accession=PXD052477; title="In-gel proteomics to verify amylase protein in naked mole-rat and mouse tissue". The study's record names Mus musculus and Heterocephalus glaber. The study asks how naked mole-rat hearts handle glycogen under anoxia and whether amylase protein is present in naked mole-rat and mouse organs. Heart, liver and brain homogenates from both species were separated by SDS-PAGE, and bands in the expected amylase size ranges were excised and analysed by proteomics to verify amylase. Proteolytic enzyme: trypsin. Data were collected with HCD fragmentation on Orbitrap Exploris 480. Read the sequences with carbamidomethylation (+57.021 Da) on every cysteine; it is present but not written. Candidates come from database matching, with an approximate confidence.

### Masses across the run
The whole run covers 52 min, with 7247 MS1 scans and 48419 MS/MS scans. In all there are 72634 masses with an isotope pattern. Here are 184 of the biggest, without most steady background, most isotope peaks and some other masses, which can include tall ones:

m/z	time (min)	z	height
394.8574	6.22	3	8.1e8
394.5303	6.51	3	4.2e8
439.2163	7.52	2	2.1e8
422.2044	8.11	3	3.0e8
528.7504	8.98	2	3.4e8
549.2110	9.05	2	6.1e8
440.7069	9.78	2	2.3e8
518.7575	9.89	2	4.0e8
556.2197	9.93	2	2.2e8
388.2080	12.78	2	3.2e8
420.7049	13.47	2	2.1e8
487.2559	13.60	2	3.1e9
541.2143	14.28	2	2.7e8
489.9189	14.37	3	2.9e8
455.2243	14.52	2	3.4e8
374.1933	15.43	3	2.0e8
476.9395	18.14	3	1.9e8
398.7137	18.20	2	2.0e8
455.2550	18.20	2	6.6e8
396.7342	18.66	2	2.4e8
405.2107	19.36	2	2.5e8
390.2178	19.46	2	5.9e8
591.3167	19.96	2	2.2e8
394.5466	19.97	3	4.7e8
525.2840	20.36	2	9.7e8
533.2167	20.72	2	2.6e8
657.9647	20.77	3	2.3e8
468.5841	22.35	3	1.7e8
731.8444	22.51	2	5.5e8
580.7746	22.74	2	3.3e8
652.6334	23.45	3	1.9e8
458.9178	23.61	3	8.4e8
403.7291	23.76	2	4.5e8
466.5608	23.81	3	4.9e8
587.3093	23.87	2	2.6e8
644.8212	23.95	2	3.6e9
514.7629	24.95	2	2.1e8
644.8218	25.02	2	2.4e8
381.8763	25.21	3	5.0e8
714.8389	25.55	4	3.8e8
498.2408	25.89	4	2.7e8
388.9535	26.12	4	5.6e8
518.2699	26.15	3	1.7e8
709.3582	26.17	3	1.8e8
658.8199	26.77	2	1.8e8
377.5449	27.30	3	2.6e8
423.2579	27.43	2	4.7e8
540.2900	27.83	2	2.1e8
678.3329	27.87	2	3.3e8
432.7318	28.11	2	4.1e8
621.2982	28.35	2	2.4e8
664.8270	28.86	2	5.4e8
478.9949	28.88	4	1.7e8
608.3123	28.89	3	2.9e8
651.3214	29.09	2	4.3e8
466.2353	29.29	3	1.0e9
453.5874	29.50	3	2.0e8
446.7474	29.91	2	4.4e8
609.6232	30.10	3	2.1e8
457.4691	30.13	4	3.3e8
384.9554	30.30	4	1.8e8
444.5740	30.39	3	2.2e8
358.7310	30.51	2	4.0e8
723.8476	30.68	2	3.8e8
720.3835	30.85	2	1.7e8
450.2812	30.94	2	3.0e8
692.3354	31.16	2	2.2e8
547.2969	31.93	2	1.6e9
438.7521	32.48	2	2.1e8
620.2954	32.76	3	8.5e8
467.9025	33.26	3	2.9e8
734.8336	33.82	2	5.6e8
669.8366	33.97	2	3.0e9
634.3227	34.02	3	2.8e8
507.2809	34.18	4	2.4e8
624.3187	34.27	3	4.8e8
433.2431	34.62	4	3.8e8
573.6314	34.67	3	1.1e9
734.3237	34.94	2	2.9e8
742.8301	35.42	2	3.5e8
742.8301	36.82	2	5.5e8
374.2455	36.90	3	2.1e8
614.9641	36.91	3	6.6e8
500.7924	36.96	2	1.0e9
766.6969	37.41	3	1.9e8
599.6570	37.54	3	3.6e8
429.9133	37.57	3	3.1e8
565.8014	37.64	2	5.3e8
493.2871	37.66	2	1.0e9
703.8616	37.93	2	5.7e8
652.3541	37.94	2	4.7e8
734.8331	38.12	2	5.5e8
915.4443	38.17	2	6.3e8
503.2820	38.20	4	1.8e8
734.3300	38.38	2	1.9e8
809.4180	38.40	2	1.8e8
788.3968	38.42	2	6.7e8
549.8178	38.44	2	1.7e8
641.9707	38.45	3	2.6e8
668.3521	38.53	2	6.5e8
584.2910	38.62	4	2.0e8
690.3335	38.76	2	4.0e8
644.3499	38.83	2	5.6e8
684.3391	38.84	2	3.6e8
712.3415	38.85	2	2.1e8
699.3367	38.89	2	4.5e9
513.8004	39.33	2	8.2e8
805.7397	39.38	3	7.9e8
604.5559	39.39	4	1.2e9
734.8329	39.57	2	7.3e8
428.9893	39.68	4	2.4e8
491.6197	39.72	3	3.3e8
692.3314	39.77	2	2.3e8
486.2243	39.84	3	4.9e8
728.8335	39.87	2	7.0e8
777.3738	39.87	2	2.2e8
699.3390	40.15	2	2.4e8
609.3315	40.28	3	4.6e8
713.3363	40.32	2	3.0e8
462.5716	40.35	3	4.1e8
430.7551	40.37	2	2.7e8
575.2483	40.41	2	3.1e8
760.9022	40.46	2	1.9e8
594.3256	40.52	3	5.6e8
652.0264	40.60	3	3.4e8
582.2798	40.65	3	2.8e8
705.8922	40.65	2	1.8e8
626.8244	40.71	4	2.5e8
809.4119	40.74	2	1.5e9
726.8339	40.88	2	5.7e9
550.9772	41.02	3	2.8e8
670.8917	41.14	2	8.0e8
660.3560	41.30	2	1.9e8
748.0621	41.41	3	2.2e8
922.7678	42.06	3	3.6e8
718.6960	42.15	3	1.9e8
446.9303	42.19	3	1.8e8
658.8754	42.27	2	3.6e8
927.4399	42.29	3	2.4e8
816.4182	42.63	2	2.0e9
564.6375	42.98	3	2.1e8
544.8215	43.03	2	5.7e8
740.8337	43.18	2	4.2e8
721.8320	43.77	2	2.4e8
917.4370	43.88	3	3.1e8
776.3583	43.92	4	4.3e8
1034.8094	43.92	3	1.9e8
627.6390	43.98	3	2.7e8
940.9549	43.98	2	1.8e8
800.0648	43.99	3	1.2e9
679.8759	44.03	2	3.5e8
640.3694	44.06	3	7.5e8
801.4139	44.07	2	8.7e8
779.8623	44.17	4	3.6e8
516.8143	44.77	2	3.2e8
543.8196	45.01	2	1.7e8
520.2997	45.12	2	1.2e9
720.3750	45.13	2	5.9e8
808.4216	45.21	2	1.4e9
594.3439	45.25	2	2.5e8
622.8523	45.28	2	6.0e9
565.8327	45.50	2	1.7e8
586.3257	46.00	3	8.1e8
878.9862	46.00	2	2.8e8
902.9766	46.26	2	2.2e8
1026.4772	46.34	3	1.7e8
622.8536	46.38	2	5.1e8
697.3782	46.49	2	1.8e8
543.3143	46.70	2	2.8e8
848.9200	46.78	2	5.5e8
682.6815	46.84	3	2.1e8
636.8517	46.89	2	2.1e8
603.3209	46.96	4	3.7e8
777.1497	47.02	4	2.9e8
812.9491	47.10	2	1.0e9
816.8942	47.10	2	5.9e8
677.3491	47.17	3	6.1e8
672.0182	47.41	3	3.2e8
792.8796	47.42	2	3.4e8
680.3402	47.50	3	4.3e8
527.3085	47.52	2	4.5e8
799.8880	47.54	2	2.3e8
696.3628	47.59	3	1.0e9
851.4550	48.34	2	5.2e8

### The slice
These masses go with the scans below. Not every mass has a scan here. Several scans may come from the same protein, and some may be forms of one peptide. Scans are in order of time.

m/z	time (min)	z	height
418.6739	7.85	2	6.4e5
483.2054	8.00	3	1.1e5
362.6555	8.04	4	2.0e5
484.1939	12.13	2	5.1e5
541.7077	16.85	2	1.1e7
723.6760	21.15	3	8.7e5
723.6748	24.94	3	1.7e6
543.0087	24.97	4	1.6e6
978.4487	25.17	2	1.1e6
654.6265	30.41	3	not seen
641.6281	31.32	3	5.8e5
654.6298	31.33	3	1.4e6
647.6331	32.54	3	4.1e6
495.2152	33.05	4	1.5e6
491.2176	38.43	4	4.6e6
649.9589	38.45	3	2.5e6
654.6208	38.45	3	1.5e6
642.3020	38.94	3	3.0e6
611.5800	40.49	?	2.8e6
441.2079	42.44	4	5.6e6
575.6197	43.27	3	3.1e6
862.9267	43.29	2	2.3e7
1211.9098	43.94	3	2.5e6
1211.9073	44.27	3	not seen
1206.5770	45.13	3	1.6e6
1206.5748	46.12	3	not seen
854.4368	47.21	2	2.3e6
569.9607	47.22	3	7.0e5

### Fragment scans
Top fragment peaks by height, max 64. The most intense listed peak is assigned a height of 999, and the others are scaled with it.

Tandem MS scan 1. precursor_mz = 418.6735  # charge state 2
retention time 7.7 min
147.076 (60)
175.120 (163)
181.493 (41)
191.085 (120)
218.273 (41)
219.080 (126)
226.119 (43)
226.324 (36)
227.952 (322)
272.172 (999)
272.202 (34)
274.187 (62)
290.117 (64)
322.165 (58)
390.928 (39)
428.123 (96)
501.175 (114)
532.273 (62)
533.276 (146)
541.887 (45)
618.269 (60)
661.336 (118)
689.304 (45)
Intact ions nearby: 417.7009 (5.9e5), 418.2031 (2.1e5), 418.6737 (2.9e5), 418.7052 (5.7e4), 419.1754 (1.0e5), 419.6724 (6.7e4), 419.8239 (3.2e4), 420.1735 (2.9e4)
What each peak is: y1 175.120; y2 272.172; y5 618.269; y6 689.304; b2 219.080; b3 290.117; b3-CH4SO 226.119; b5-CH4SO 501.175; a2 191.085
Matches:
1. M[Oxidation]AACDPR 99%
Source protein: Tubulin beta-2A chain (Tubb2a, Q7TMM9, Mus musculus) (or a close relative)

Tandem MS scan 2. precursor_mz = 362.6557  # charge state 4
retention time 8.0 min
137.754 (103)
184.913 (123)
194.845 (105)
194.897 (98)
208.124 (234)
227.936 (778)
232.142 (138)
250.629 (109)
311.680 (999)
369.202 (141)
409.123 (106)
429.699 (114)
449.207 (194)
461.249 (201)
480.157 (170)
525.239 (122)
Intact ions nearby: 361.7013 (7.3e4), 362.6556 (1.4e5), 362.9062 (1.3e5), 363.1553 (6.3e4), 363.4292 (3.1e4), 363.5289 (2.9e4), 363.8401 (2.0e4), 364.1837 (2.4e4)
What each peak is: y2 232.142; y3 369.202; y5++ 311.680; y5+++ 208.124; y7++ 449.207; b3 409.123; b4 480.157
Matches:
1. NM[Oxidation]M[Oxidation]AACDPRHGR 99%
Source protein: Tubulin beta-2A chain (Tubb2a, Q7TMM9, Mus musculus) (or a close relative)

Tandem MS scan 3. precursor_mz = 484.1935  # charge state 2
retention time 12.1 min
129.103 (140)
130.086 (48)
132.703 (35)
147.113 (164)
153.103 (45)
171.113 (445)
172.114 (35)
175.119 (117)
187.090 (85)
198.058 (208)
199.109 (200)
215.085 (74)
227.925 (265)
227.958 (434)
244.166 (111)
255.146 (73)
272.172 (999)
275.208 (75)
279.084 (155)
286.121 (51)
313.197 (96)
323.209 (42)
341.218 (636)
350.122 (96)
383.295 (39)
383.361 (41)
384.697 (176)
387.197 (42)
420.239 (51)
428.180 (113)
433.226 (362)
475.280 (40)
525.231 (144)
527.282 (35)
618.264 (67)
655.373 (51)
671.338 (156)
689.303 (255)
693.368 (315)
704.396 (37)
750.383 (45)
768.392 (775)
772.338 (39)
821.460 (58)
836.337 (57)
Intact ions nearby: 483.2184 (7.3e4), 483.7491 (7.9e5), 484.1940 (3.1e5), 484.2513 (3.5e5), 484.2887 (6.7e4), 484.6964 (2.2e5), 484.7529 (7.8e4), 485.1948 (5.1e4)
Relative to scan 1, this peptide measures about 131.04 Da heavier. The peaks in common include scan 1's y1, y2, y5 and y6. Shifted by that mass: that scan's b2 to 350.122 (b3 here).
What each peak is: y1 175.119; y2 272.172; y3 387.197; y5 618.264; y6 689.303; y7 836.337; b2 279.084; b3 350.122; y2-NH3 255.146; y7-CH4SO 772.338; b2-CH4SO 215.085; b3-CH4SO 286.121
Matches:
1. MM[Oxidation]AACDPR 85%
2. M[Oxidation]MAACDPR 10%
Same sequence; the site is what is uncertain.
Source protein: Tubulin beta-2A chain (Tubb2a, Q7TMM9, Mus musculus) (or a close relative)

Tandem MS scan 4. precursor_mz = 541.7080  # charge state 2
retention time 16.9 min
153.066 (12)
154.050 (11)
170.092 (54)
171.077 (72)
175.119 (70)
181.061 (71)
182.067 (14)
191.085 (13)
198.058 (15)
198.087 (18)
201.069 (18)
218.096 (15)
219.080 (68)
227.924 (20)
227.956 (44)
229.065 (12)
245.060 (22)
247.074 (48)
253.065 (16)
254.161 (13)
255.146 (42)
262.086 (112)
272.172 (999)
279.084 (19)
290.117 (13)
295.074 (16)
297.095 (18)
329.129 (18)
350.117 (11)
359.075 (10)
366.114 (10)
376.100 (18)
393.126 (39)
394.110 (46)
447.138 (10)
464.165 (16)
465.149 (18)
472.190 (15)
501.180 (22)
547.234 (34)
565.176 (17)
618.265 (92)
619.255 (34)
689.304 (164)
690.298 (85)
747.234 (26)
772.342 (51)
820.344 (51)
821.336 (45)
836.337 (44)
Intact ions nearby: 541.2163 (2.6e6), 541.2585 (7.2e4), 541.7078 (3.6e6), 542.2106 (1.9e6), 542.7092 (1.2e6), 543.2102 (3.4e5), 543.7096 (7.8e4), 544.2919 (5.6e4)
Compared with scan 3, the neutral mass is about 115.03 Da heavier. The peaks in common include scan 3's y1, y2, y5, y6 and y7. Shifted by that mass: that scan's b2 to 394.110 (b3 here), b3 to 465.149 (b4 here).
What each peak is: y1 175.119; y2 272.172; y4 547.234; y5 618.265; y6 689.304; y7 836.337; b2 247.074; b3 394.110; b4 465.149; y2-H2O 254.161; y2-NH3 255.146; y7-CH4SO 772.342; b2-H2O 229.065; b3-H2O 376.100; b4-H2O 447.138; a2 219.080; a3 366.114; internal MM[Oxidation] 279.084; internal M[Oxidation]AA 290.117
Matches:
1. N[Deamidated]MM[Oxidation]AACDPR 95%
Source protein: Tubulin beta-2A chain (Tubb2a, Q7TMM9, Mus musculus) (or a close relative)

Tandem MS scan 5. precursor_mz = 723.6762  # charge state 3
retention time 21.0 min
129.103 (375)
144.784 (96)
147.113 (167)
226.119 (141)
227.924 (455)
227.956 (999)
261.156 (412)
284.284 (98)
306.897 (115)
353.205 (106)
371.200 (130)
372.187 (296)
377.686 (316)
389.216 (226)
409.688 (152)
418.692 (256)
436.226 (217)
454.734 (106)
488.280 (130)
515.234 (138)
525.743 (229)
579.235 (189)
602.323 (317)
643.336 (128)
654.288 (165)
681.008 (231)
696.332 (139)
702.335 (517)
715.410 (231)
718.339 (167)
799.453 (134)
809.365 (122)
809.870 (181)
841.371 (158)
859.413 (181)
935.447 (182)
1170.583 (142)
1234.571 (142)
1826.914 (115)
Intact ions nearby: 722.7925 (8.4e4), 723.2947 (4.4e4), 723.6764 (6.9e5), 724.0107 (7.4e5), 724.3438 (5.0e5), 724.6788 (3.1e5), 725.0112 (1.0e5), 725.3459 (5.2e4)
What each peak is: y1 147.113; y2 261.156; y3 389.216; y4 488.280; y5 602.323; y6 715.410; y10 1234.571; b5 579.235; b7++ 418.692; b8 935.447; b9++ 525.743; b11++ 654.288; b14++ 841.371; y1-H2O 129.103; y3-NH3 372.187; y10-CH4SO 1170.583; b6-CH4SO 643.336; b7-H2O++ 409.688
Matches:
1. GRM[Oxidation]SMKEVDEQM[Oxidation]LNVQNK 55%
2. GRMSM[Oxidation]KEVDEQM[Oxidation]LNVQNK 40%
Same sequence; the site is what is uncertain.
Source protein: Tubulin beta-2A chain (Tubb2a, Q7TMM9, Mus musculus) (or a close relative)

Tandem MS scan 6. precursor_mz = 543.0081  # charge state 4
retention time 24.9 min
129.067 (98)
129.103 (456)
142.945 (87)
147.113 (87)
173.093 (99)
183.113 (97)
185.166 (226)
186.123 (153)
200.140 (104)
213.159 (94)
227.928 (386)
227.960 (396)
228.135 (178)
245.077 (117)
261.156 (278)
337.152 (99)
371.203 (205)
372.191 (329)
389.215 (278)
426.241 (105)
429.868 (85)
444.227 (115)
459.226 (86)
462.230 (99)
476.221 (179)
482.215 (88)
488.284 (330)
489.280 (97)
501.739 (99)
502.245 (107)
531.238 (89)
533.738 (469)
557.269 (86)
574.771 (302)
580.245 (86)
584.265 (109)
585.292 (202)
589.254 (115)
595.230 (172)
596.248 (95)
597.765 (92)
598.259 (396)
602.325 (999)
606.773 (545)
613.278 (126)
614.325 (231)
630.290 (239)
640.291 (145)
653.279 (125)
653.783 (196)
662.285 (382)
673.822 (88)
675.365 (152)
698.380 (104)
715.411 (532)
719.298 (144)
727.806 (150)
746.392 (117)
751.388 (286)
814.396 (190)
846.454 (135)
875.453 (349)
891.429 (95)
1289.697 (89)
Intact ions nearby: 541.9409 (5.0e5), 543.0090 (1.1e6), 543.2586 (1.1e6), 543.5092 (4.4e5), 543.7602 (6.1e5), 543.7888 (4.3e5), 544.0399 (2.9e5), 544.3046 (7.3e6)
What each peak is: y1 147.113; y2 261.156; y3 389.215; y4 488.284; y5 602.325; y6 715.411; y7 846.454; b5 595.230; b8++ 476.221; b9++ 533.738; b10++ 598.259; b11++ 662.285; b12++ 727.806; y1-H2O 129.103; y3-H2O 371.203; y3-NH3 372.191; y6-NH3 698.380; b5-CH4SO 531.238; b10-H2O++ 589.254; b11-H2O++ 653.279; b12-NH3++ 719.298; internal LN-CO 200.140; internal LN 228.135; internal DE 245.077; b11-H2O++ 13C 653.783
Matches:
1. GRM[Oxidation]SM[Oxidation]KEVDEQMLNVQNK 99%
Source protein: Tubulin beta-2A chain (Tubb2a, Q7TMM9, Mus musculus) (or a close relative)

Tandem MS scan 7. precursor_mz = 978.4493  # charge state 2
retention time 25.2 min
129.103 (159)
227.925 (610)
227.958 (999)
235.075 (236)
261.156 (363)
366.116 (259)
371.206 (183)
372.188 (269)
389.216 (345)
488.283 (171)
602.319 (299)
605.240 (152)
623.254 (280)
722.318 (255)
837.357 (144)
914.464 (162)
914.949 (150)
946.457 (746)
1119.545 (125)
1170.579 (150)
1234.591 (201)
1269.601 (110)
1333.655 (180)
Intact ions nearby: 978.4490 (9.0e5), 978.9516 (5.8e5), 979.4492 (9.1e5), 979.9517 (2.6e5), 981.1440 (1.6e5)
Relative to scan 6, this peptide measures about 213.12 Da lighter. Recurring here: scan 6's y2, y3, y4 and y5.
What each peak is: y2 261.156; y3 389.216; y4 488.283; y5 602.319; y9 1119.545; y10 1234.591; y11 1333.655; b2 235.075; b3 366.116; b5 623.254; b6 722.318; b7 837.357; y1-H2O 129.103; y3-H2O 371.206; y3-NH3 372.188; y10-CH4SO 1170.579; b5-H2O 605.240
Matches:
1. M[Oxidation]SMKEVDEQM[Oxidation]LNVQNK 80%
2. MSM[Oxidation]KEVDEQM[Oxidation]LNVQNK 20%
Same sequence; the site is what is uncertain.
Source protein: Tubulin beta-2A chain (Tubb2a, Q7TMM9, Mus musculus) (or a close relative)

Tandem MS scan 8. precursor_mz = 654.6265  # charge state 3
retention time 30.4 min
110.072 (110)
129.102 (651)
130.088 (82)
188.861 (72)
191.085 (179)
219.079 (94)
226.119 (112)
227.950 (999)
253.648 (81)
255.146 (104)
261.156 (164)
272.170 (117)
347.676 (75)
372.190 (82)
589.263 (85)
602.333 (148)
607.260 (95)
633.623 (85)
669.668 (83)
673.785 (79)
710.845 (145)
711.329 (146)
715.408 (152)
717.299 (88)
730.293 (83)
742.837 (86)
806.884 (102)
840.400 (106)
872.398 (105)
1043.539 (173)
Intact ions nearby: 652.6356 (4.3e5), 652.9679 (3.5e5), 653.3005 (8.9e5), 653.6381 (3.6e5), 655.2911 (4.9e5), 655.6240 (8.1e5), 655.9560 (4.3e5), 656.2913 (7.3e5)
What each peak is: y2 261.156; y5 602.333; y6 715.408; y12++ 742.837; y13++ 806.884; y14++ 872.398; b2 219.079; b5 607.260; y1-H2O 129.102; y1-NH3 130.088; y3-NH3 372.190; a2 191.085
Matches:
1. MSMKEVDEQMLNVQNK with a potassium ion in place of a proton (+37.956 Da) (unlocalised) 40%
Source protein: Tubulin beta-2A chain (Tubb2a, Q7TMM9, Mus musculus) (or a close relative), if the peptide is right

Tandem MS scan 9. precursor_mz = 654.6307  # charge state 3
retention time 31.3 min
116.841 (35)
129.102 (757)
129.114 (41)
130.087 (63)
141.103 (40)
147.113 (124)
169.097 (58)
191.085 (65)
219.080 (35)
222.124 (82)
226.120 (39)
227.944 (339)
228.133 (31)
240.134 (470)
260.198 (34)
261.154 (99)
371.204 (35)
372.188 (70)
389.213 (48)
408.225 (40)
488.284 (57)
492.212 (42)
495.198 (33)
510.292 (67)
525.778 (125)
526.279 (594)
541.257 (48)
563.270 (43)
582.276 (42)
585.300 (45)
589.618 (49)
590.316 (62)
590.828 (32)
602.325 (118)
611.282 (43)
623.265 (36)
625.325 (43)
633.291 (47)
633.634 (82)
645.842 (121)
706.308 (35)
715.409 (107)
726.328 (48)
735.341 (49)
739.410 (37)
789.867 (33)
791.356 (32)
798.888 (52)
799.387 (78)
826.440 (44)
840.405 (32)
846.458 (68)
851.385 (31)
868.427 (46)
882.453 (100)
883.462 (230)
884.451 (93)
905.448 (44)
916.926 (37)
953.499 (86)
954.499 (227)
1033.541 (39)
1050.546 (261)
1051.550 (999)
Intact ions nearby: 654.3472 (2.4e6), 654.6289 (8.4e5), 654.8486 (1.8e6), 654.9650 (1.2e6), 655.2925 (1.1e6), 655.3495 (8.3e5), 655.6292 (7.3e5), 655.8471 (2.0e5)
Against scan 6, the neutral mass is about 207.13 Da lighter. Recurring here: scan 6's y1, y2, y3, y4, y5, y6 and y7.
What each peak is: y1 147.113; y2 261.154; y3 389.213; y4 488.284; y5 602.325; y6 715.409; y7 846.458; y9++ 563.270; y13++ 798.888; b2 219.080; y1-H2O 129.102; y1-NH3 130.087; y3-H2O 371.204; y3-NH3 372.188; y5-NH3 585.300; y12-NH3++ 726.328; a2 191.085; y13++ 13C 799.387
Matches:
1. MSM[Oxidation]KEVDEQMLNVQNK with a sodium ion in place of a proton (+21.982 Da) (unlocalised) 85%
Source protein: Tubulin beta-2A chain (Tubb2a, Q7TMM9, Mus musculus) (or a close relative)

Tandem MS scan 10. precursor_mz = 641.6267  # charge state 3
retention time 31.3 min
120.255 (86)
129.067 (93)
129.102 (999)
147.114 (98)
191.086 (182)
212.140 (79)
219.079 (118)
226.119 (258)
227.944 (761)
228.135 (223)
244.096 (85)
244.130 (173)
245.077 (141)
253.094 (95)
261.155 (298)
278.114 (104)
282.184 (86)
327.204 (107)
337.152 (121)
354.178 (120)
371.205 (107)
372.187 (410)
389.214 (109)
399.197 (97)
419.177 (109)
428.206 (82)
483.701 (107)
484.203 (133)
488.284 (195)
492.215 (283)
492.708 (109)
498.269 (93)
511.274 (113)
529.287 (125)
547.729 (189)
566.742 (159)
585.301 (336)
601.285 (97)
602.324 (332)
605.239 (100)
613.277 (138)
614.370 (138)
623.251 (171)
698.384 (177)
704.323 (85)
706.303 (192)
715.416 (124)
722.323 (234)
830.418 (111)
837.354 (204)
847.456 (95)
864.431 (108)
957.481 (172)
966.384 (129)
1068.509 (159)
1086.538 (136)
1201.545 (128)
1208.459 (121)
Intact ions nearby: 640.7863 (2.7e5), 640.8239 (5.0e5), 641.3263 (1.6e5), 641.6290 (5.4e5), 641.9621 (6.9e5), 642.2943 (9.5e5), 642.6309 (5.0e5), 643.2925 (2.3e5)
What each peak is: no ion series assigned
Matches: unidentified

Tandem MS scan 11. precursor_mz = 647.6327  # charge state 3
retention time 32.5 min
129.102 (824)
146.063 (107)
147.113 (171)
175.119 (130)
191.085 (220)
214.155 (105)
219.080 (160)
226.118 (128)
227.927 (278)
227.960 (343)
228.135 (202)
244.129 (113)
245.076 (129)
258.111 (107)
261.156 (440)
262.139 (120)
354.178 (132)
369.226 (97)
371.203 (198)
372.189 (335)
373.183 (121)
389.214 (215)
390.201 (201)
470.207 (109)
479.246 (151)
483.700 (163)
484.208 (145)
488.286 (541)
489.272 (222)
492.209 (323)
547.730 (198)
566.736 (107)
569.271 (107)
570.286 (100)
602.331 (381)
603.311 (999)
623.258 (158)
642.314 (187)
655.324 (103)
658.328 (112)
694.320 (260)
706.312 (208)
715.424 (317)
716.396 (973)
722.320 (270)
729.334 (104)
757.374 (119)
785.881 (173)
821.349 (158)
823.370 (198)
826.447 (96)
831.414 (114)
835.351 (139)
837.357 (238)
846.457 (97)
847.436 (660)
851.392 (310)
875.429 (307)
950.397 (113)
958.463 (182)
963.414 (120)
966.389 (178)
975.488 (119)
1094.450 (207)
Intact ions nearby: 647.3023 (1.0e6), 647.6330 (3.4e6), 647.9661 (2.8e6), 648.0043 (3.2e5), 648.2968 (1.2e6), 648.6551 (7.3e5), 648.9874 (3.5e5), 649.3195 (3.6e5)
Against scan 9, this peptide measures about 20.99 Da lighter. Shared peaks include that scan's b2, y1, y2, y3 and y4.
What each peak is: y1 147.113; y2 261.156; y3 389.214; y4 488.286; y5 603.311; y6 716.396; y7 847.436; y8 975.488; b2 219.080; b5 623.258; b6 722.320; b7 837.357; b8 966.389; b8++ 483.700; b9 1094.450; b9++ 547.730; y1-H2O 129.102; y2-NH3 244.129; y3-H2O 371.203; y3-NH3 372.189; y8-NH3 958.463; b6-CH4SO 658.328; a2 191.085; internal VQ 228.135; internal DE 245.076; internal EQ 258.111
Matches:
1. MSM[Oxidation]KEVDEQMLN[Deamidated]VQNK 75%
2. M[Oxidation]SMKEVDEQMLN[Deamidated]VQNK 15%
3. MSM[Oxidation]KEVDEQMLNVQ[Deamidated]NK 5%
Same sequence; the site is what is uncertain.
Source protein: Tubulin beta-2A chain (Tubb2a, Q7TMM9, Mus musculus) (or a close relative)

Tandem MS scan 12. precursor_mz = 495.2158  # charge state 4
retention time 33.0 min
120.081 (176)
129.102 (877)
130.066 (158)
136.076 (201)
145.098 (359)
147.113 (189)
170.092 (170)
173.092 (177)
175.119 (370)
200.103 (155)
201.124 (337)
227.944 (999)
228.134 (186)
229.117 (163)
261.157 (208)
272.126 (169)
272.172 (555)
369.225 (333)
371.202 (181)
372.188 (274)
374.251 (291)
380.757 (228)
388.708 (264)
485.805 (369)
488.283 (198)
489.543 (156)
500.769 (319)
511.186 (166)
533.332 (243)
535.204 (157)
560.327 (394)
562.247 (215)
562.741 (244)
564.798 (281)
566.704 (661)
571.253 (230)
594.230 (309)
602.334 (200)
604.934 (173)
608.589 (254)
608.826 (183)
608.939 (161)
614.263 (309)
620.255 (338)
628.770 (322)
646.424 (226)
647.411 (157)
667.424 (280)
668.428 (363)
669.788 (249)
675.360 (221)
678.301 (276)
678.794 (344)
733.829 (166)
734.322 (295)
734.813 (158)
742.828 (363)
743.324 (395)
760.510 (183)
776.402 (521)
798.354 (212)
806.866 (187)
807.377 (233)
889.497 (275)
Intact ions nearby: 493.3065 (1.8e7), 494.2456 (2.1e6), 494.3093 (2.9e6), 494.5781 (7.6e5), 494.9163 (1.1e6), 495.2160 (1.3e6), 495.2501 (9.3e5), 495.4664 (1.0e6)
Compared with scan 9, the neutral mass is about 15.96 Da heavier. Shared peaks include that scan's y1, y2, y4 and y5. Moved by the same mass, divided by the ion's charge: that scan's y9++ to 571.253, y13++ to 806.866.
What each peak is: y1 147.113; y2 261.157; y4 488.283; y5 602.334; y9++ 571.253; y10++ 628.770; y11++ 678.301; y12++ 742.828; y13++ 806.866; b9++ 566.704; y1-H2O 129.102; y3-H2O 371.202; y3-NH3 372.188; y9-H2O++ 562.247; y9-NH3++ 562.741; y10-NH3++ 620.255; y11-NH3++ 669.788; y12-H2O++ 733.829; y12-NH3++ 734.322; y13-NH3++ 798.354; y12++ 13C 743.324
Matches:
1. MSM[Oxidation]KEVDEQMLNVQNK and a calcium ion in place of two protons (+37.947 Da), position not fixed by the fragments 60%
2. M[Oxidation]SMKEVDEQMLNVQNK, carrying a calcium ion in place of two protons (+37.947 Da) at an undetermined site 30%
Same sequence; the site is what is uncertain.
Source protein: Tubulin beta-2A chain (Tubb2a, Q7TMM9, Mus musculus) (or a close relative)

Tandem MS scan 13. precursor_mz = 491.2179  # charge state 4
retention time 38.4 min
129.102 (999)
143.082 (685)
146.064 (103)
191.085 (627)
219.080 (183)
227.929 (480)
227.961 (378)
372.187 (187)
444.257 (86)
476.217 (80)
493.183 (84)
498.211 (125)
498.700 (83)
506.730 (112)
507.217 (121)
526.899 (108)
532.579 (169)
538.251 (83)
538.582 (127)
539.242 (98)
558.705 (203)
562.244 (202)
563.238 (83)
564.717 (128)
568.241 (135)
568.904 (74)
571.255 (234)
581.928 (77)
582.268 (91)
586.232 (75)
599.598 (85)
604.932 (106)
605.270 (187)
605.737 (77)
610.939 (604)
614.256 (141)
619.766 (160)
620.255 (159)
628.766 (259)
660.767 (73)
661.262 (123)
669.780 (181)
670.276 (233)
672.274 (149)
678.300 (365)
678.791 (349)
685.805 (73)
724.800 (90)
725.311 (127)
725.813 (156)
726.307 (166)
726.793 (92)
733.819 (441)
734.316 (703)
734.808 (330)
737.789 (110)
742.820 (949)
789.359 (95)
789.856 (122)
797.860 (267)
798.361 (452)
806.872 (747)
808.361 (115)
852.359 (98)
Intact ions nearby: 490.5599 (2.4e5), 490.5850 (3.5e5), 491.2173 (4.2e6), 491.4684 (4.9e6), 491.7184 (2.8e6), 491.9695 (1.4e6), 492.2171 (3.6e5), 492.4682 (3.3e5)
What each peak is: y9++ 571.255; y10++ 628.766; y11++ 678.300; y12++ 742.820; y13++ 806.872; y13+++ 538.251; y14+++ 581.928; y15+++ 610.939; b2 219.080; b9++ 558.705; b12++ 737.789; y1-H2O 129.102; y3-NH3 372.187; y9-H2O++ 562.244; y10-H2O++ 619.766; y10-NH3++ 620.255; y11-NH3++ 669.780; y12-H2O++ 733.819; y12-NH3++ 734.316; y13-H2O++ 797.860; y13-NH3++ 798.361; a2 191.085; internal SMKE 476.217; y13+++ 13C 538.582; y14+++ 13C 582.268; y11-NH3++ 13C 670.276
Matches:
1. MSMKEVDEQMLNVQNK + a calcium ion in place of two protons (+37.947 Da) (site open) 90%
Source protein: Tubulin beta-2A chain (Tubb2a, Q7TMM9, Mus musculus) (or a close relative)

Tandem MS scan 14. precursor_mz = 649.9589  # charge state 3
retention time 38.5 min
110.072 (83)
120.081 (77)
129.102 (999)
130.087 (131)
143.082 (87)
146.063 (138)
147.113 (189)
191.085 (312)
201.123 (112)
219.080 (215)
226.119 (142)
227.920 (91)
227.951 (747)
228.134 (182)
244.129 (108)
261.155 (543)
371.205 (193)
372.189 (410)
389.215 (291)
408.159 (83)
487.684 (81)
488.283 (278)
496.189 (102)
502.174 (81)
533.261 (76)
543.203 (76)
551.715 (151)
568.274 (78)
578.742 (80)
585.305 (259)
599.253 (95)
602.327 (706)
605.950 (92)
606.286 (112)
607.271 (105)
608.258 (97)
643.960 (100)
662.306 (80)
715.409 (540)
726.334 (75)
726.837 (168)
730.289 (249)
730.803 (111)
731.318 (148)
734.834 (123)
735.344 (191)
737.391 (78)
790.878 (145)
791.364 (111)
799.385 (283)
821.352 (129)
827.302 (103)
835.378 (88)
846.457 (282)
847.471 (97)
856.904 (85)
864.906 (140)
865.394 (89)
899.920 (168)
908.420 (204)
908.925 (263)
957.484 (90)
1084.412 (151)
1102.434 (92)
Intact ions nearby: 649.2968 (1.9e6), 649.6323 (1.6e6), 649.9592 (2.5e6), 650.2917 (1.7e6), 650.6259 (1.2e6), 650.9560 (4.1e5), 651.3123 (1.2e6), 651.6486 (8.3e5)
Compared with scan 13, the neutral mass is about 13.99 Da lighter. Recurring here: that scan's b2. Shifted by that mass, divided by the ion's charge: scan 13's b9++ to 551.715, b12++ to 730.803.
What each peak is: y1 147.113; y2 261.155; y3 389.215; y4 488.283; y5 602.327; y6 715.409; y7 846.457; y14++ 865.394; y15++ 908.925; b2 219.080; b6 730.289; b8++ 487.684; b9 1102.434; b9++ 551.715; b12++ 730.803; y1-H2O 129.102; y1-NH3 130.087; y2-NH3 244.129; y3-H2O 371.205; y3-NH3 372.189; y5-NH3 585.305; y8-NH3 957.484; y13-H2O++ 790.878; y13-NH3++ 791.364; y15-H2O++ 899.920; b7-H2O 827.302; b9-H2O 1084.412; b9-NH3++ 543.203; a2 191.085; parent-H2O+++ 643.960; internal LN 228.134
Matches:
1. MSMKEVDEQMLNVQNK + an aluminium ion in place of three protons (+23.958 Da) (site open) 90%
Source protein: Tubulin beta-2A chain (Tubb2a, Q7TMM9, Mus musculus) (or a close relative)

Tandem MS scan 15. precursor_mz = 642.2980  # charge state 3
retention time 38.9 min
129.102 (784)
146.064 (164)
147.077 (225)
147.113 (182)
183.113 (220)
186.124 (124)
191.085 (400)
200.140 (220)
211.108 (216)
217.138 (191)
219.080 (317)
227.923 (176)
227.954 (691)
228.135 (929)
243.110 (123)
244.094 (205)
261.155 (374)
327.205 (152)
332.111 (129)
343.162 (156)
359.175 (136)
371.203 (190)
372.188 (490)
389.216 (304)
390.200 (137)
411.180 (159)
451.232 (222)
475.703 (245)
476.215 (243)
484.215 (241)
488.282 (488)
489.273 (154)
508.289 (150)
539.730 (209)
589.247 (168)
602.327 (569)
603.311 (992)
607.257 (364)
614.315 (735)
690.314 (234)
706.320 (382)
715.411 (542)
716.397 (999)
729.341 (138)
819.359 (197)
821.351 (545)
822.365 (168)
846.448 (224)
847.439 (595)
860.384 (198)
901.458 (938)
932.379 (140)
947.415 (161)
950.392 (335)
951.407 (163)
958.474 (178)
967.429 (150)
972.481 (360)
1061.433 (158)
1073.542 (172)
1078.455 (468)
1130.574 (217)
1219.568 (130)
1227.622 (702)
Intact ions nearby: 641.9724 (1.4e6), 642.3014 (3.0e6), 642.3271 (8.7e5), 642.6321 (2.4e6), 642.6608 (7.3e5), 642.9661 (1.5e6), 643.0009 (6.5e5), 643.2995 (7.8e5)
Against scan 14, the neutral mass is about 22.98 Da lighter. The peaks in common include scan 14's b2, y1, y2, y3 and y4.
What each peak is: y1 147.113; y2 261.155; y3 389.216; y4 488.282; y5 603.311; y6 716.397; y7 847.439; y10 1219.568; b2 219.080; b5 607.257; b6 706.320; b7 821.351; b7++ 411.180; b8 950.392; b8++ 475.703; b9 1078.455; b9++ 539.730; y1-H2O 129.102; y3-H2O 371.203; y3-NH3 372.188; y8-NH3 958.474; b3-H2O 332.111; b5-H2O 589.247; b8-H2O 932.379; b9-NH3 1061.433; a2 191.085; internal VQ-CO 200.140; internal VQ 228.135; internal QN 243.110; internal N[Deamidated]VQ 343.162; internal SMKE 476.215
Matches:
1. MSMKEVDEQMLN[Deamidated]VQNK 95%
Source protein: Tubulin beta-2A chain (Tubb2a, Q7TMM9, Mus musculus) (or a close relative)

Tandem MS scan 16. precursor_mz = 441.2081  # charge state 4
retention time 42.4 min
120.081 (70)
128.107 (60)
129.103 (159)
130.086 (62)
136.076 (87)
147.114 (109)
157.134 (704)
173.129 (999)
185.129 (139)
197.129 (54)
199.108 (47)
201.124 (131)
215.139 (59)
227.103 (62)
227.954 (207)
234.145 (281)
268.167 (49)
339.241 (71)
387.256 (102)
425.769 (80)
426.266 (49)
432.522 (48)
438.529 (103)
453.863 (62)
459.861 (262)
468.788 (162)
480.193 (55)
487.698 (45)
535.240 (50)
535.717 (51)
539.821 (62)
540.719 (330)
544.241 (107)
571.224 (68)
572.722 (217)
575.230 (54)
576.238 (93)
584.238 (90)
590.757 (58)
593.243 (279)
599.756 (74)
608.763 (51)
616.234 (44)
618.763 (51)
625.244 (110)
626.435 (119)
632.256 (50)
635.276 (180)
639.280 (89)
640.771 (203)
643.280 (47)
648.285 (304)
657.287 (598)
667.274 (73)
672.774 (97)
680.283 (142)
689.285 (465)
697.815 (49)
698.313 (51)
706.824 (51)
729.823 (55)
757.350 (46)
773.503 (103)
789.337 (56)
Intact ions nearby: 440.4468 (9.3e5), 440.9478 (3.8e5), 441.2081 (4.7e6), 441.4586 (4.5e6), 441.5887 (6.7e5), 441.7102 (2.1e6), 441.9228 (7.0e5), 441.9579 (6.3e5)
What each peak is: y1 147.114; y2 234.145; y5 643.280; y10++ 640.771; y11++ 689.285; y13++ 789.337; b2 185.129; y1-H2O 129.103; y1-NH3 130.086; y10-CH4SO++ 608.763; y10-NH3++ 632.256; y11-CH4SO++ 657.287; y11-H2O++ 680.283; y12-H2O++ 729.823; y13-CH4SO++ 757.350; b3-H2O 268.167; a2 157.134; imm. F 120.081
Matches:
1. ALTVPELTQQM[Oxidation]FDSK with a calcium ion in place of two protons (+37.947 Da) (unlocalised) 40%
Source protein: Tubulin beta-2A chain (Tubb2a, Q7TMM9, Mus musculus) (or a close relative), if the peptide is right

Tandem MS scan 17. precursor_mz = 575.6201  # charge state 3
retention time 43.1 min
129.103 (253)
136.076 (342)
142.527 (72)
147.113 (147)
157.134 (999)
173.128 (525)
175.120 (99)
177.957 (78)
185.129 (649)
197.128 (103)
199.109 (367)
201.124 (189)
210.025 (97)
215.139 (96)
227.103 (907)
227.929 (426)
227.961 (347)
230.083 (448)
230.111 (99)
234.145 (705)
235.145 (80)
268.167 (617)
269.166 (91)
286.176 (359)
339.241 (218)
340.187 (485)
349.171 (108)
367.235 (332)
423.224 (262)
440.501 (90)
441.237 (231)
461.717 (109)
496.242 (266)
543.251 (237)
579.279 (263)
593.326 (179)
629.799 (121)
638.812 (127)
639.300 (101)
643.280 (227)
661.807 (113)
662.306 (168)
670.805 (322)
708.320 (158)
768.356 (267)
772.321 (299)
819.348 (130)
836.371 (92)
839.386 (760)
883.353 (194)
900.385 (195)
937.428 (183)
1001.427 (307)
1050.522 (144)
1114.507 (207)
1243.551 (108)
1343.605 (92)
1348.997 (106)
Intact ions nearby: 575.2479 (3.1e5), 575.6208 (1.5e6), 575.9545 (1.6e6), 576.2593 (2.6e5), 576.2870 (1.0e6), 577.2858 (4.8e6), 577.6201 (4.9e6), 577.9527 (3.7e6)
What each peak is: y1 147.113; y2 234.145; y3 349.171; y4 496.242; y5 643.280; y6 772.321; y7 900.385; y8 1001.427; y9 1114.507; y10 1243.551; y11++ 670.805; b2 185.129; b3 286.176; y1-H2O 129.103; y5-CH4SO 579.279; y6-CH4SO 708.320; y7-NH3 883.353; y8-CH4SO 937.428; y11-CH4SO++ 638.812; y11-H2O++ 661.807; b3-H2O 268.167; b4-H2O 367.235; b6-H2O 593.326; a2 157.134; internal TV-CO 173.128; internal VP 197.128; internal PE-CO 199.109; internal TV 201.124; internal LT 215.139; internal PE 227.103; internal PEL 340.187; internal PELT 441.237; y11-H2O++ 13C 662.306
Matches:
1. ALTVPELTQQ[Deamidated]M[Oxidation]FDSK 98%
Source protein: Tubulin beta-2A chain (Tubb2a, Q7TMM9, Mus musculus) (or a close relative)

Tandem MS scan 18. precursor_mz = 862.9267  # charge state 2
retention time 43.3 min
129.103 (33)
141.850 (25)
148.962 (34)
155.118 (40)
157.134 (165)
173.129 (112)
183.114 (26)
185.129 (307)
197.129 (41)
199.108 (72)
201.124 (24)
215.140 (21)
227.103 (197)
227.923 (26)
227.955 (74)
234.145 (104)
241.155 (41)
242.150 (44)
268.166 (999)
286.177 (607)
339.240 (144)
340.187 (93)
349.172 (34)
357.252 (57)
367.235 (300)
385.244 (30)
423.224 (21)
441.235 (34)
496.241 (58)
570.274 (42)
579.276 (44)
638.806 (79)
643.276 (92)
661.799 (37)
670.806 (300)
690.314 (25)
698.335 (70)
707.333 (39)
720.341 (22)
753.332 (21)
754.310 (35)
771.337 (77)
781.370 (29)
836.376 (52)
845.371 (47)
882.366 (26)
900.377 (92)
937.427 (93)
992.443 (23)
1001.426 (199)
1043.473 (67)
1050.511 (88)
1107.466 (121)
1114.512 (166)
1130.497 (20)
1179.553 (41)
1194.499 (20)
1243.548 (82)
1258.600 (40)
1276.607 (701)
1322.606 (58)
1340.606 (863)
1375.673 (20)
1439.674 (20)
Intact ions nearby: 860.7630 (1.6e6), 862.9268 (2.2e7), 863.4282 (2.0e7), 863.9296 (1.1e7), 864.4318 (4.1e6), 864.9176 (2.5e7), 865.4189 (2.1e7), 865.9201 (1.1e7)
Same neutral mass as scan 17, at another charge and at about the same time. A modification may sit on another residue here, which would move the fragments between the two sites. The peaks in common include that scan's y3, y4, y5, y7, y8, y9, y10 and y11++.
What each peak is: y2 234.145; y3 349.172; y4 496.241; y5 643.276; y6 771.337; y7 900.377; y8 1001.426; y9 1114.512; y10 1243.548; y11 1340.606; y11++ 670.806; y12 1439.674; y12++ 720.341; b2 185.129; b3 286.177; b4 385.244; y1-H2O 129.103; y5-CH4SO 579.276; y6-CH4SO 707.333; y6-H2O 753.332; y6-NH3 754.310; y7-CH4SO 836.376; y7-H2O 882.366; y8-CH4SO 937.427; y9-CH4SO 1050.511; y10-CH4SO 1179.553; y11-CH4SO 1276.607; y11-H2O 1322.606; y11-CH4SO++ 638.806; y11-H2O++ 661.799; y12-CH4SO 1375.673; b3-H2O 268.166; b4-H2O 367.235; a2 157.134; a4 357.252; internal TV-CO 173.129; internal TV-H2O 183.114; internal VP 197.129; internal PE-CO 199.108; internal TV 201.124; internal LT 215.140; internal PE 227.103; internal PEL 340.187; internal PELT 441.235; internal PELTQ[Deamidated] 570.274; internal PELTQ[Deamidated]Q 698.335
Matches:
1. ALTVPELTQ[Deamidated]QM[Oxidation]FDSK 98%
Source protein: Tubulin beta-2A chain (Tubb2a, Q7TMM9, Mus musculus) (or a close relative)

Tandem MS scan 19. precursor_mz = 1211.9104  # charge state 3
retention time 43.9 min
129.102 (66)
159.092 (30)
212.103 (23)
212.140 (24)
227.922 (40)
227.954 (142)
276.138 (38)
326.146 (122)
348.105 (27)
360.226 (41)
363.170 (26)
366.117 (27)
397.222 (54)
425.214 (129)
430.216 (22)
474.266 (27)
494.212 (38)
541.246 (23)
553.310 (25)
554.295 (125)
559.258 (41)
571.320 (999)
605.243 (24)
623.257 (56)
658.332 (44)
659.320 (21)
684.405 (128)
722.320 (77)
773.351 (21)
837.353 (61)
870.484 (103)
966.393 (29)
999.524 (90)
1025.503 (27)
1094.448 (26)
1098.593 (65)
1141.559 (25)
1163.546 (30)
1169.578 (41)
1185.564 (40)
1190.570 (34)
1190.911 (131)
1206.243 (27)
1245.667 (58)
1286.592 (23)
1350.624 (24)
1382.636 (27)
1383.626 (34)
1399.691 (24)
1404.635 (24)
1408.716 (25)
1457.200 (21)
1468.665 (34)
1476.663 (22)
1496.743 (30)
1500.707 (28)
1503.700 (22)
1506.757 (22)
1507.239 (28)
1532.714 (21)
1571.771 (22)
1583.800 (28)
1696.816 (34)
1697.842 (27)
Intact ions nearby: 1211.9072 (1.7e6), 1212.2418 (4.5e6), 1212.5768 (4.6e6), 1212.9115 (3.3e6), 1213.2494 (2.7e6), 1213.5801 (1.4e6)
What each peak is: y3 360.226; y4 474.266; y5 571.320; y6 684.405; y7 870.484; y8 999.524; y9 1098.593; y10 1245.667; y11 1408.716; y14 1696.816; b3 366.117; b4 494.212; b5 623.257; b6 722.320; b7 837.353; b8 966.393; b9 1094.448; b23++ 1382.636; y1-H2O 129.102; y5-NH3 554.295; y17-NH3++ 1025.503; b3-H2O 348.105; b4-CH4SO 430.216; b5-CH4SO 559.258; b5-H2O 605.243; b7-CH4SO 773.351; parent-CH4SO+++ 1190.570; parent-NH3+++ 1206.243; internal PN 212.103; internal PNN 326.146; internal WIP 397.222; internal PNNV 425.214; imm. W 159.092; parent-CH4SO+++ 13C 1190.911
Matches:
1. M[Oxidation]SMKEVDEQM[Oxidation]LNVQNKNSSYFVEWIPNNVK 50%
2. MSM[Oxidation]KEVDEQM[Oxidation]LNVQNKNSSYFVEWIPNNVK 50%
Same sequence; the site is what is uncertain.
Source protein: Tubulin beta-2A chain (Tubb2a, Q7TMM9, Mus musculus) (or a close relative)

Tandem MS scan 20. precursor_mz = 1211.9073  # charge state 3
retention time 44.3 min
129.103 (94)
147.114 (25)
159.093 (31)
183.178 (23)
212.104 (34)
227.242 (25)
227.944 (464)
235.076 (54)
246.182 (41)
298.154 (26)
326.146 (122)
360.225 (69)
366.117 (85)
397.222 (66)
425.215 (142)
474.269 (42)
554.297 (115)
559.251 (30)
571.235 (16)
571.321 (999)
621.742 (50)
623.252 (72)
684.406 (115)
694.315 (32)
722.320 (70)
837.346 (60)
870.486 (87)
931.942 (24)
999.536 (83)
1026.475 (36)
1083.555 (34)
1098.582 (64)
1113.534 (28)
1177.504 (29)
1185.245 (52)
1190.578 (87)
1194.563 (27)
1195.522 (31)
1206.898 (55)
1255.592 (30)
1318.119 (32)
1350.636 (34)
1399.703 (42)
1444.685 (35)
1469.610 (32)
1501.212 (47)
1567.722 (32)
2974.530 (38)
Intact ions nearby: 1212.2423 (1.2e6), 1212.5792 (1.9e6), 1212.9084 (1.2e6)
What each peak is: y1 147.114; y2 246.182; y3 360.225; y4 474.269; y5 571.321; y6 684.406; y7 870.486; y8 999.536; y18++ 1083.555; b2 235.076; b3 366.117; b5 623.252; b6 722.320; b7 837.346; b17++ 1026.475; b22++ 1318.119; y1-H2O 129.103; y5-NH3 554.297; parent-CH4SO+++ 1190.578; internal PN 212.104; internal PNN 326.146; internal WIP 397.222; internal PNNV 425.215; imm. W 159.093
Matches:
1. M[Oxidation]SMKEVDEQM[Oxidation]LNVQNKNSSYFVEWIPNNVK 90%
2. MSM[Oxidation]KEVDEQM[Oxidation]LNVQNKNSSYFVEWIPNNVK 10%
Same sequence; the site is what is uncertain.
Source protein: Tubulin beta-2A chain (Tubb2a, Q7TMM9, Mus musculus) (or a close relative)

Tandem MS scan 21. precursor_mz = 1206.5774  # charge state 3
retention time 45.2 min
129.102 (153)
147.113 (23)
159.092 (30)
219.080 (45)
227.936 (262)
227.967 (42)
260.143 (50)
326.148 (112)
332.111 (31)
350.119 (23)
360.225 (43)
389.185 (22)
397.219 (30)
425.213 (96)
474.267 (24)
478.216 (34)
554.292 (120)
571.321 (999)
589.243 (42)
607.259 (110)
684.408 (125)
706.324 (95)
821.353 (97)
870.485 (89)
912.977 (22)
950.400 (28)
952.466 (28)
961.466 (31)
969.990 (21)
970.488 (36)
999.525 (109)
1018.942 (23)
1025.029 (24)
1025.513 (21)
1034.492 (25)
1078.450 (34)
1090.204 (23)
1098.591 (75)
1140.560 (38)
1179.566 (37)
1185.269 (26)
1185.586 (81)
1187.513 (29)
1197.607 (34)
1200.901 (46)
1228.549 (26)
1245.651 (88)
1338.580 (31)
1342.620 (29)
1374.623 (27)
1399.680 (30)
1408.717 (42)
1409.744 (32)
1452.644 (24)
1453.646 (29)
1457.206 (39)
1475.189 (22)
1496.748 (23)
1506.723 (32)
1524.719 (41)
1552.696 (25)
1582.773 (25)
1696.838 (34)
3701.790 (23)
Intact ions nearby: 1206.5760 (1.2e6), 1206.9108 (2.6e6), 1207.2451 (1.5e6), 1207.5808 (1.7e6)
Against scan 20, this peptide measures about 15.99 Da lighter. The peaks in common include that scan's y1, y3, y4, y5, y6, y7 and y8. Moved by the same mass: scan 20's b2 to 219.080, b3 to 350.119, b5 to 607.259, b6 to 706.324, b7 to 821.353.
What each peak is: y1 147.113; y3 360.225; y4 474.267; y5 571.321; y6 684.408; y7 870.485; y8 999.525; y9 1098.591; y10 1245.651; y11 1408.717; y13 1582.773; y14 1696.838; y15++ 912.977; y16++ 969.990; y19++ 1140.560; y27+++ 1090.204; b2 219.080; b3 350.119; b4 478.216; b5 607.259; b6 706.324; b7 821.353; b8 950.400; b9 1078.450; b11 1338.580; b12 1452.644; b23++ 1374.623; y1-H2O 129.102; y5-NH3 554.292; y16-NH3++ 961.466; y17-H2O++ 1025.029; y17-NH3++ 1025.513; b3-H2O 332.111; b5-H2O 589.243; parent-NH3+++ 1200.901; internal MK 260.143; internal PNN 326.148; internal MKE 389.185; internal PNNV 425.213; imm. W 159.092; y16++ 13C 970.488; b12 13C 1453.646
Matches:
1. MSMKEVDEQM[Oxidation]LNVQNKNSSYFVEWIPNNVK 99%
Source protein: Tubulin beta-2A chain (Tubb2a, Q7TMM9, Mus musculus) (or a close relative)

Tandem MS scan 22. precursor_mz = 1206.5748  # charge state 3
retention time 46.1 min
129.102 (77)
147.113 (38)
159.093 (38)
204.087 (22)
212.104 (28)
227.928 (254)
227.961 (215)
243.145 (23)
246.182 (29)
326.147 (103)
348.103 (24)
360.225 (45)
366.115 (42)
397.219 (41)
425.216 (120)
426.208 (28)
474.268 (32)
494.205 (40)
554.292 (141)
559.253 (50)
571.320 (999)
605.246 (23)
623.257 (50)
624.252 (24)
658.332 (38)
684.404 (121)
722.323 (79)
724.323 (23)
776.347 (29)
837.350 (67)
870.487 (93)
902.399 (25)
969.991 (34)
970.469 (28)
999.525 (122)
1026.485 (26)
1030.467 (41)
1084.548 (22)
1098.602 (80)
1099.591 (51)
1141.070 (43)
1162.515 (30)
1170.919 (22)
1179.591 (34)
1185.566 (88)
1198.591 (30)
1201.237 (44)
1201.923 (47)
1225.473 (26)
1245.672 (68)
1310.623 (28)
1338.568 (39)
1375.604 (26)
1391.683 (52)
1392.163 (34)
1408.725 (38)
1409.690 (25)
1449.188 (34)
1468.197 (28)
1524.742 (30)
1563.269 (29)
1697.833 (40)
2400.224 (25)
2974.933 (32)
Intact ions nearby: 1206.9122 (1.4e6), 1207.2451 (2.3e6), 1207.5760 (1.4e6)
The same precursor as scan 21. A modification may sit on another residue here, which would move the fragments between the two sites. Recurring here: that scan's y5, y6, y7, y8, y9, y10, y11 and y16++.
What each peak is: y1 147.113; y2 246.182; y3 360.225; y4 474.268; y5 571.320; y6 684.404; y7 870.487; y8 999.525; y9 1098.602; y10 1245.672; y11 1408.725; y16++ 969.991; b3 366.115; b4 494.205; b5 623.257; b6 722.323; b7 837.350; b11 1338.568; b13++ 776.347; y1-H2O 129.102; y5-NH3 554.292; b3-H2O 348.103; b5-CH4SO 559.253; b5-H2O 605.246; b8-CH4SO 902.399; internal PN 212.104; internal NK 243.145; internal PNN 326.147; internal PNNV 425.216; imm. W 159.093
Matches:
1. M[Oxidation]SMKEVDEQMLNVQNKNSSYFVEWIPNNVK 60%
2. MSM[Oxidation]KEVDEQMLNVQNKNSSYFVEWIPNNVK 35%
Same sequence; the site is what is uncertain.
Source protein: Tubulin beta-2A chain (Tubb2a, Q7TMM9, Mus musculus) (or a close relative)

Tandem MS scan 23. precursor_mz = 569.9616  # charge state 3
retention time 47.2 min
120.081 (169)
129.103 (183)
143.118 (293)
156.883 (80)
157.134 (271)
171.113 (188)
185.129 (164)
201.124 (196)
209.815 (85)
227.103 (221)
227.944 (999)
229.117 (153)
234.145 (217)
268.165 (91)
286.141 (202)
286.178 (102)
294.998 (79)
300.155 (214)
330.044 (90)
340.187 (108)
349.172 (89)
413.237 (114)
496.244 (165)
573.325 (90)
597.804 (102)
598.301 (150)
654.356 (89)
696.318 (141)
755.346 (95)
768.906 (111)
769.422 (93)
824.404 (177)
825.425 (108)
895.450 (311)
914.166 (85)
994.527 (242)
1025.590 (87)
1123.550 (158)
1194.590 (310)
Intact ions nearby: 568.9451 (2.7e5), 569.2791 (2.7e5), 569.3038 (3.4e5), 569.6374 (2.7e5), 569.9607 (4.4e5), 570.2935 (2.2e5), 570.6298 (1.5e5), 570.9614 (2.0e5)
Relative to scan 17, the neutral mass is about 16.98 Da lighter. The peaks in common include that scan's b2, b3, y2, y3 and y4. Shifted by that mass: that scan's y6 to 755.346.
What each peak is: y2 234.145; y3 349.172; y4 496.244; y6 755.346; b2 185.129; b3 286.178; y1-H2O 129.103; b3-H2O 268.165; a2 157.134; imm. F 120.081
Matches:
1. ALTVPELTQQMFDSK 90%
Source protein: Tubulin beta-2A chain (Tubb2a, Q7TMM9, Mus musculus) (or a close relative)

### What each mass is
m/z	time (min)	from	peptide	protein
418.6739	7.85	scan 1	M[Oxidation]AACDPR	Tubb2a (or a close relative)
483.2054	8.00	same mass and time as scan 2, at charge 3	NM[Oxidation]M[Oxidation]AACDPRHGR	Tubb2a (or a close relative)
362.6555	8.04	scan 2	NM[Oxidation]M[Oxidation]AACDPRHGR	Tubb2a (or a close relative)
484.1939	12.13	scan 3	MM[Oxidation]AACDPR (site uncertain)	Tubb2a (or a close relative)
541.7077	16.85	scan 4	N[Deamidated]MM[Oxidation]AACDPR	Tubb2a (or a close relative)
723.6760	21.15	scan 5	GRM[Oxidation]SMKEVDEQM[Oxidation]LNVQNK (site uncertain)	Tubb2a (or a close relative)
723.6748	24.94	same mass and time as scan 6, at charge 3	GRM[Oxidation]SM[Oxidation]KEVDEQMLNVQNK	Tubb2a (or a close relative)
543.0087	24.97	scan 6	GRM[Oxidation]SM[Oxidation]KEVDEQMLNVQNK	Tubb2a (or a close relative)
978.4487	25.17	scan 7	M[Oxidation]SMKEVDEQM[Oxidation]LNVQNK (site uncertain)	Tubb2a (or a close relative)
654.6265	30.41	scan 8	MSMKEVDEQMLNVQNK, carrying a potassium ion in place of a proton (+37.956 Da) at an undetermined site (only a guess)	Tubb2a (or a close relative), if the peptide is right
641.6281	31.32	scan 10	no label	-
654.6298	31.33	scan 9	MSM[Oxidation]KEVDEQMLNVQNK, carrying a sodium ion in place of a proton (+21.982 Da) at an undetermined site	Tubb2a (or a close relative)
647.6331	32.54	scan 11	MSM[Oxidation]KEVDEQMLN[Deamidated]VQNK (site uncertain)	Tubb2a (or a close relative)
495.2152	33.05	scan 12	MSM[Oxidation]KEVDEQMLNVQNK plus a calcium ion in place of two protons (+37.947 Da), site not determined (site uncertain)	Tubb2a (or a close relative)
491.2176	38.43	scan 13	MSMKEVDEQMLNVQNK + a calcium ion in place of two protons (+37.947 Da) (site open)	Tubb2a (or a close relative)
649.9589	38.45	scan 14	MSMKEVDEQMLNVQNK and an aluminium ion in place of three protons (+23.958 Da), position not fixed by the fragments	Tubb2a (or a close relative)
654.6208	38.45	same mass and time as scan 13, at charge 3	MSMKEVDEQMLNVQNK with a calcium ion in place of two protons (+37.947 Da); the site is not settled	Tubb2a (or a close relative)
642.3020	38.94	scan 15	MSMKEVDEQMLN[Deamidated]VQNK	Tubb2a (or a close relative)
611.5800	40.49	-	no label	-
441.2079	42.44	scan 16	ALTVPELTQQM[Oxidation]FDSK plus a calcium ion in place of two protons (+37.947 Da), site not determined (only a guess)	Tubb2a (or a close relative), if the peptide is right
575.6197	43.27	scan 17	ALTVPELTQQ[Deamidated]M[Oxidation]FDSK	Tubb2a (or a close relative)
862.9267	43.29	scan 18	ALTVPELTQ[Deamidated]QM[Oxidation]FDSK	Tubb2a (or a close relative)
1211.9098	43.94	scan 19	M[Oxidation]SMKEVDEQM[Oxidation]LNVQNKNSSYFVEWIPNNVK (site uncertain)	Tubb2a (or a close relative)
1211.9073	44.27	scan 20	M[Oxidation]SMKEVDEQM[Oxidation]LNVQNKNSSYFVEWIPNNVK (site uncertain)	Tubb2a (or a close relative)
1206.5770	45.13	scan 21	MSMKEVDEQM[Oxidation]LNVQNKNSSYFVEWIPNNVK	Tubb2a (or a close relative)
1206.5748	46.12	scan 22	M[Oxidation]SMKEVDEQMLNVQNKNSSYFVEWIPNNVK (site uncertain)	Tubb2a (or a close relative)
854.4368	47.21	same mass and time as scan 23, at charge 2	ALTVPELTQQMFDSK	Tubb2a (or a close relative)
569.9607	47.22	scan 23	ALTVPELTQQMFDSK	Tubb2a (or a close relative)

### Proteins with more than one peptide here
- Scans 1, 2, 3, 4, 5, 6, 7, 9, 11, 12, 13, 14, 15, 17, 18, 19, 20, 21, 22 and 23: 8 peptides of Tubulin beta-2A chain (Tubb2a, Q7TMM9, Mus musculus). These scans cover residues 283-309 and 319-350 of its 445 residues. Each could also come from a close relative. Scans 8 and 16 may belong here too.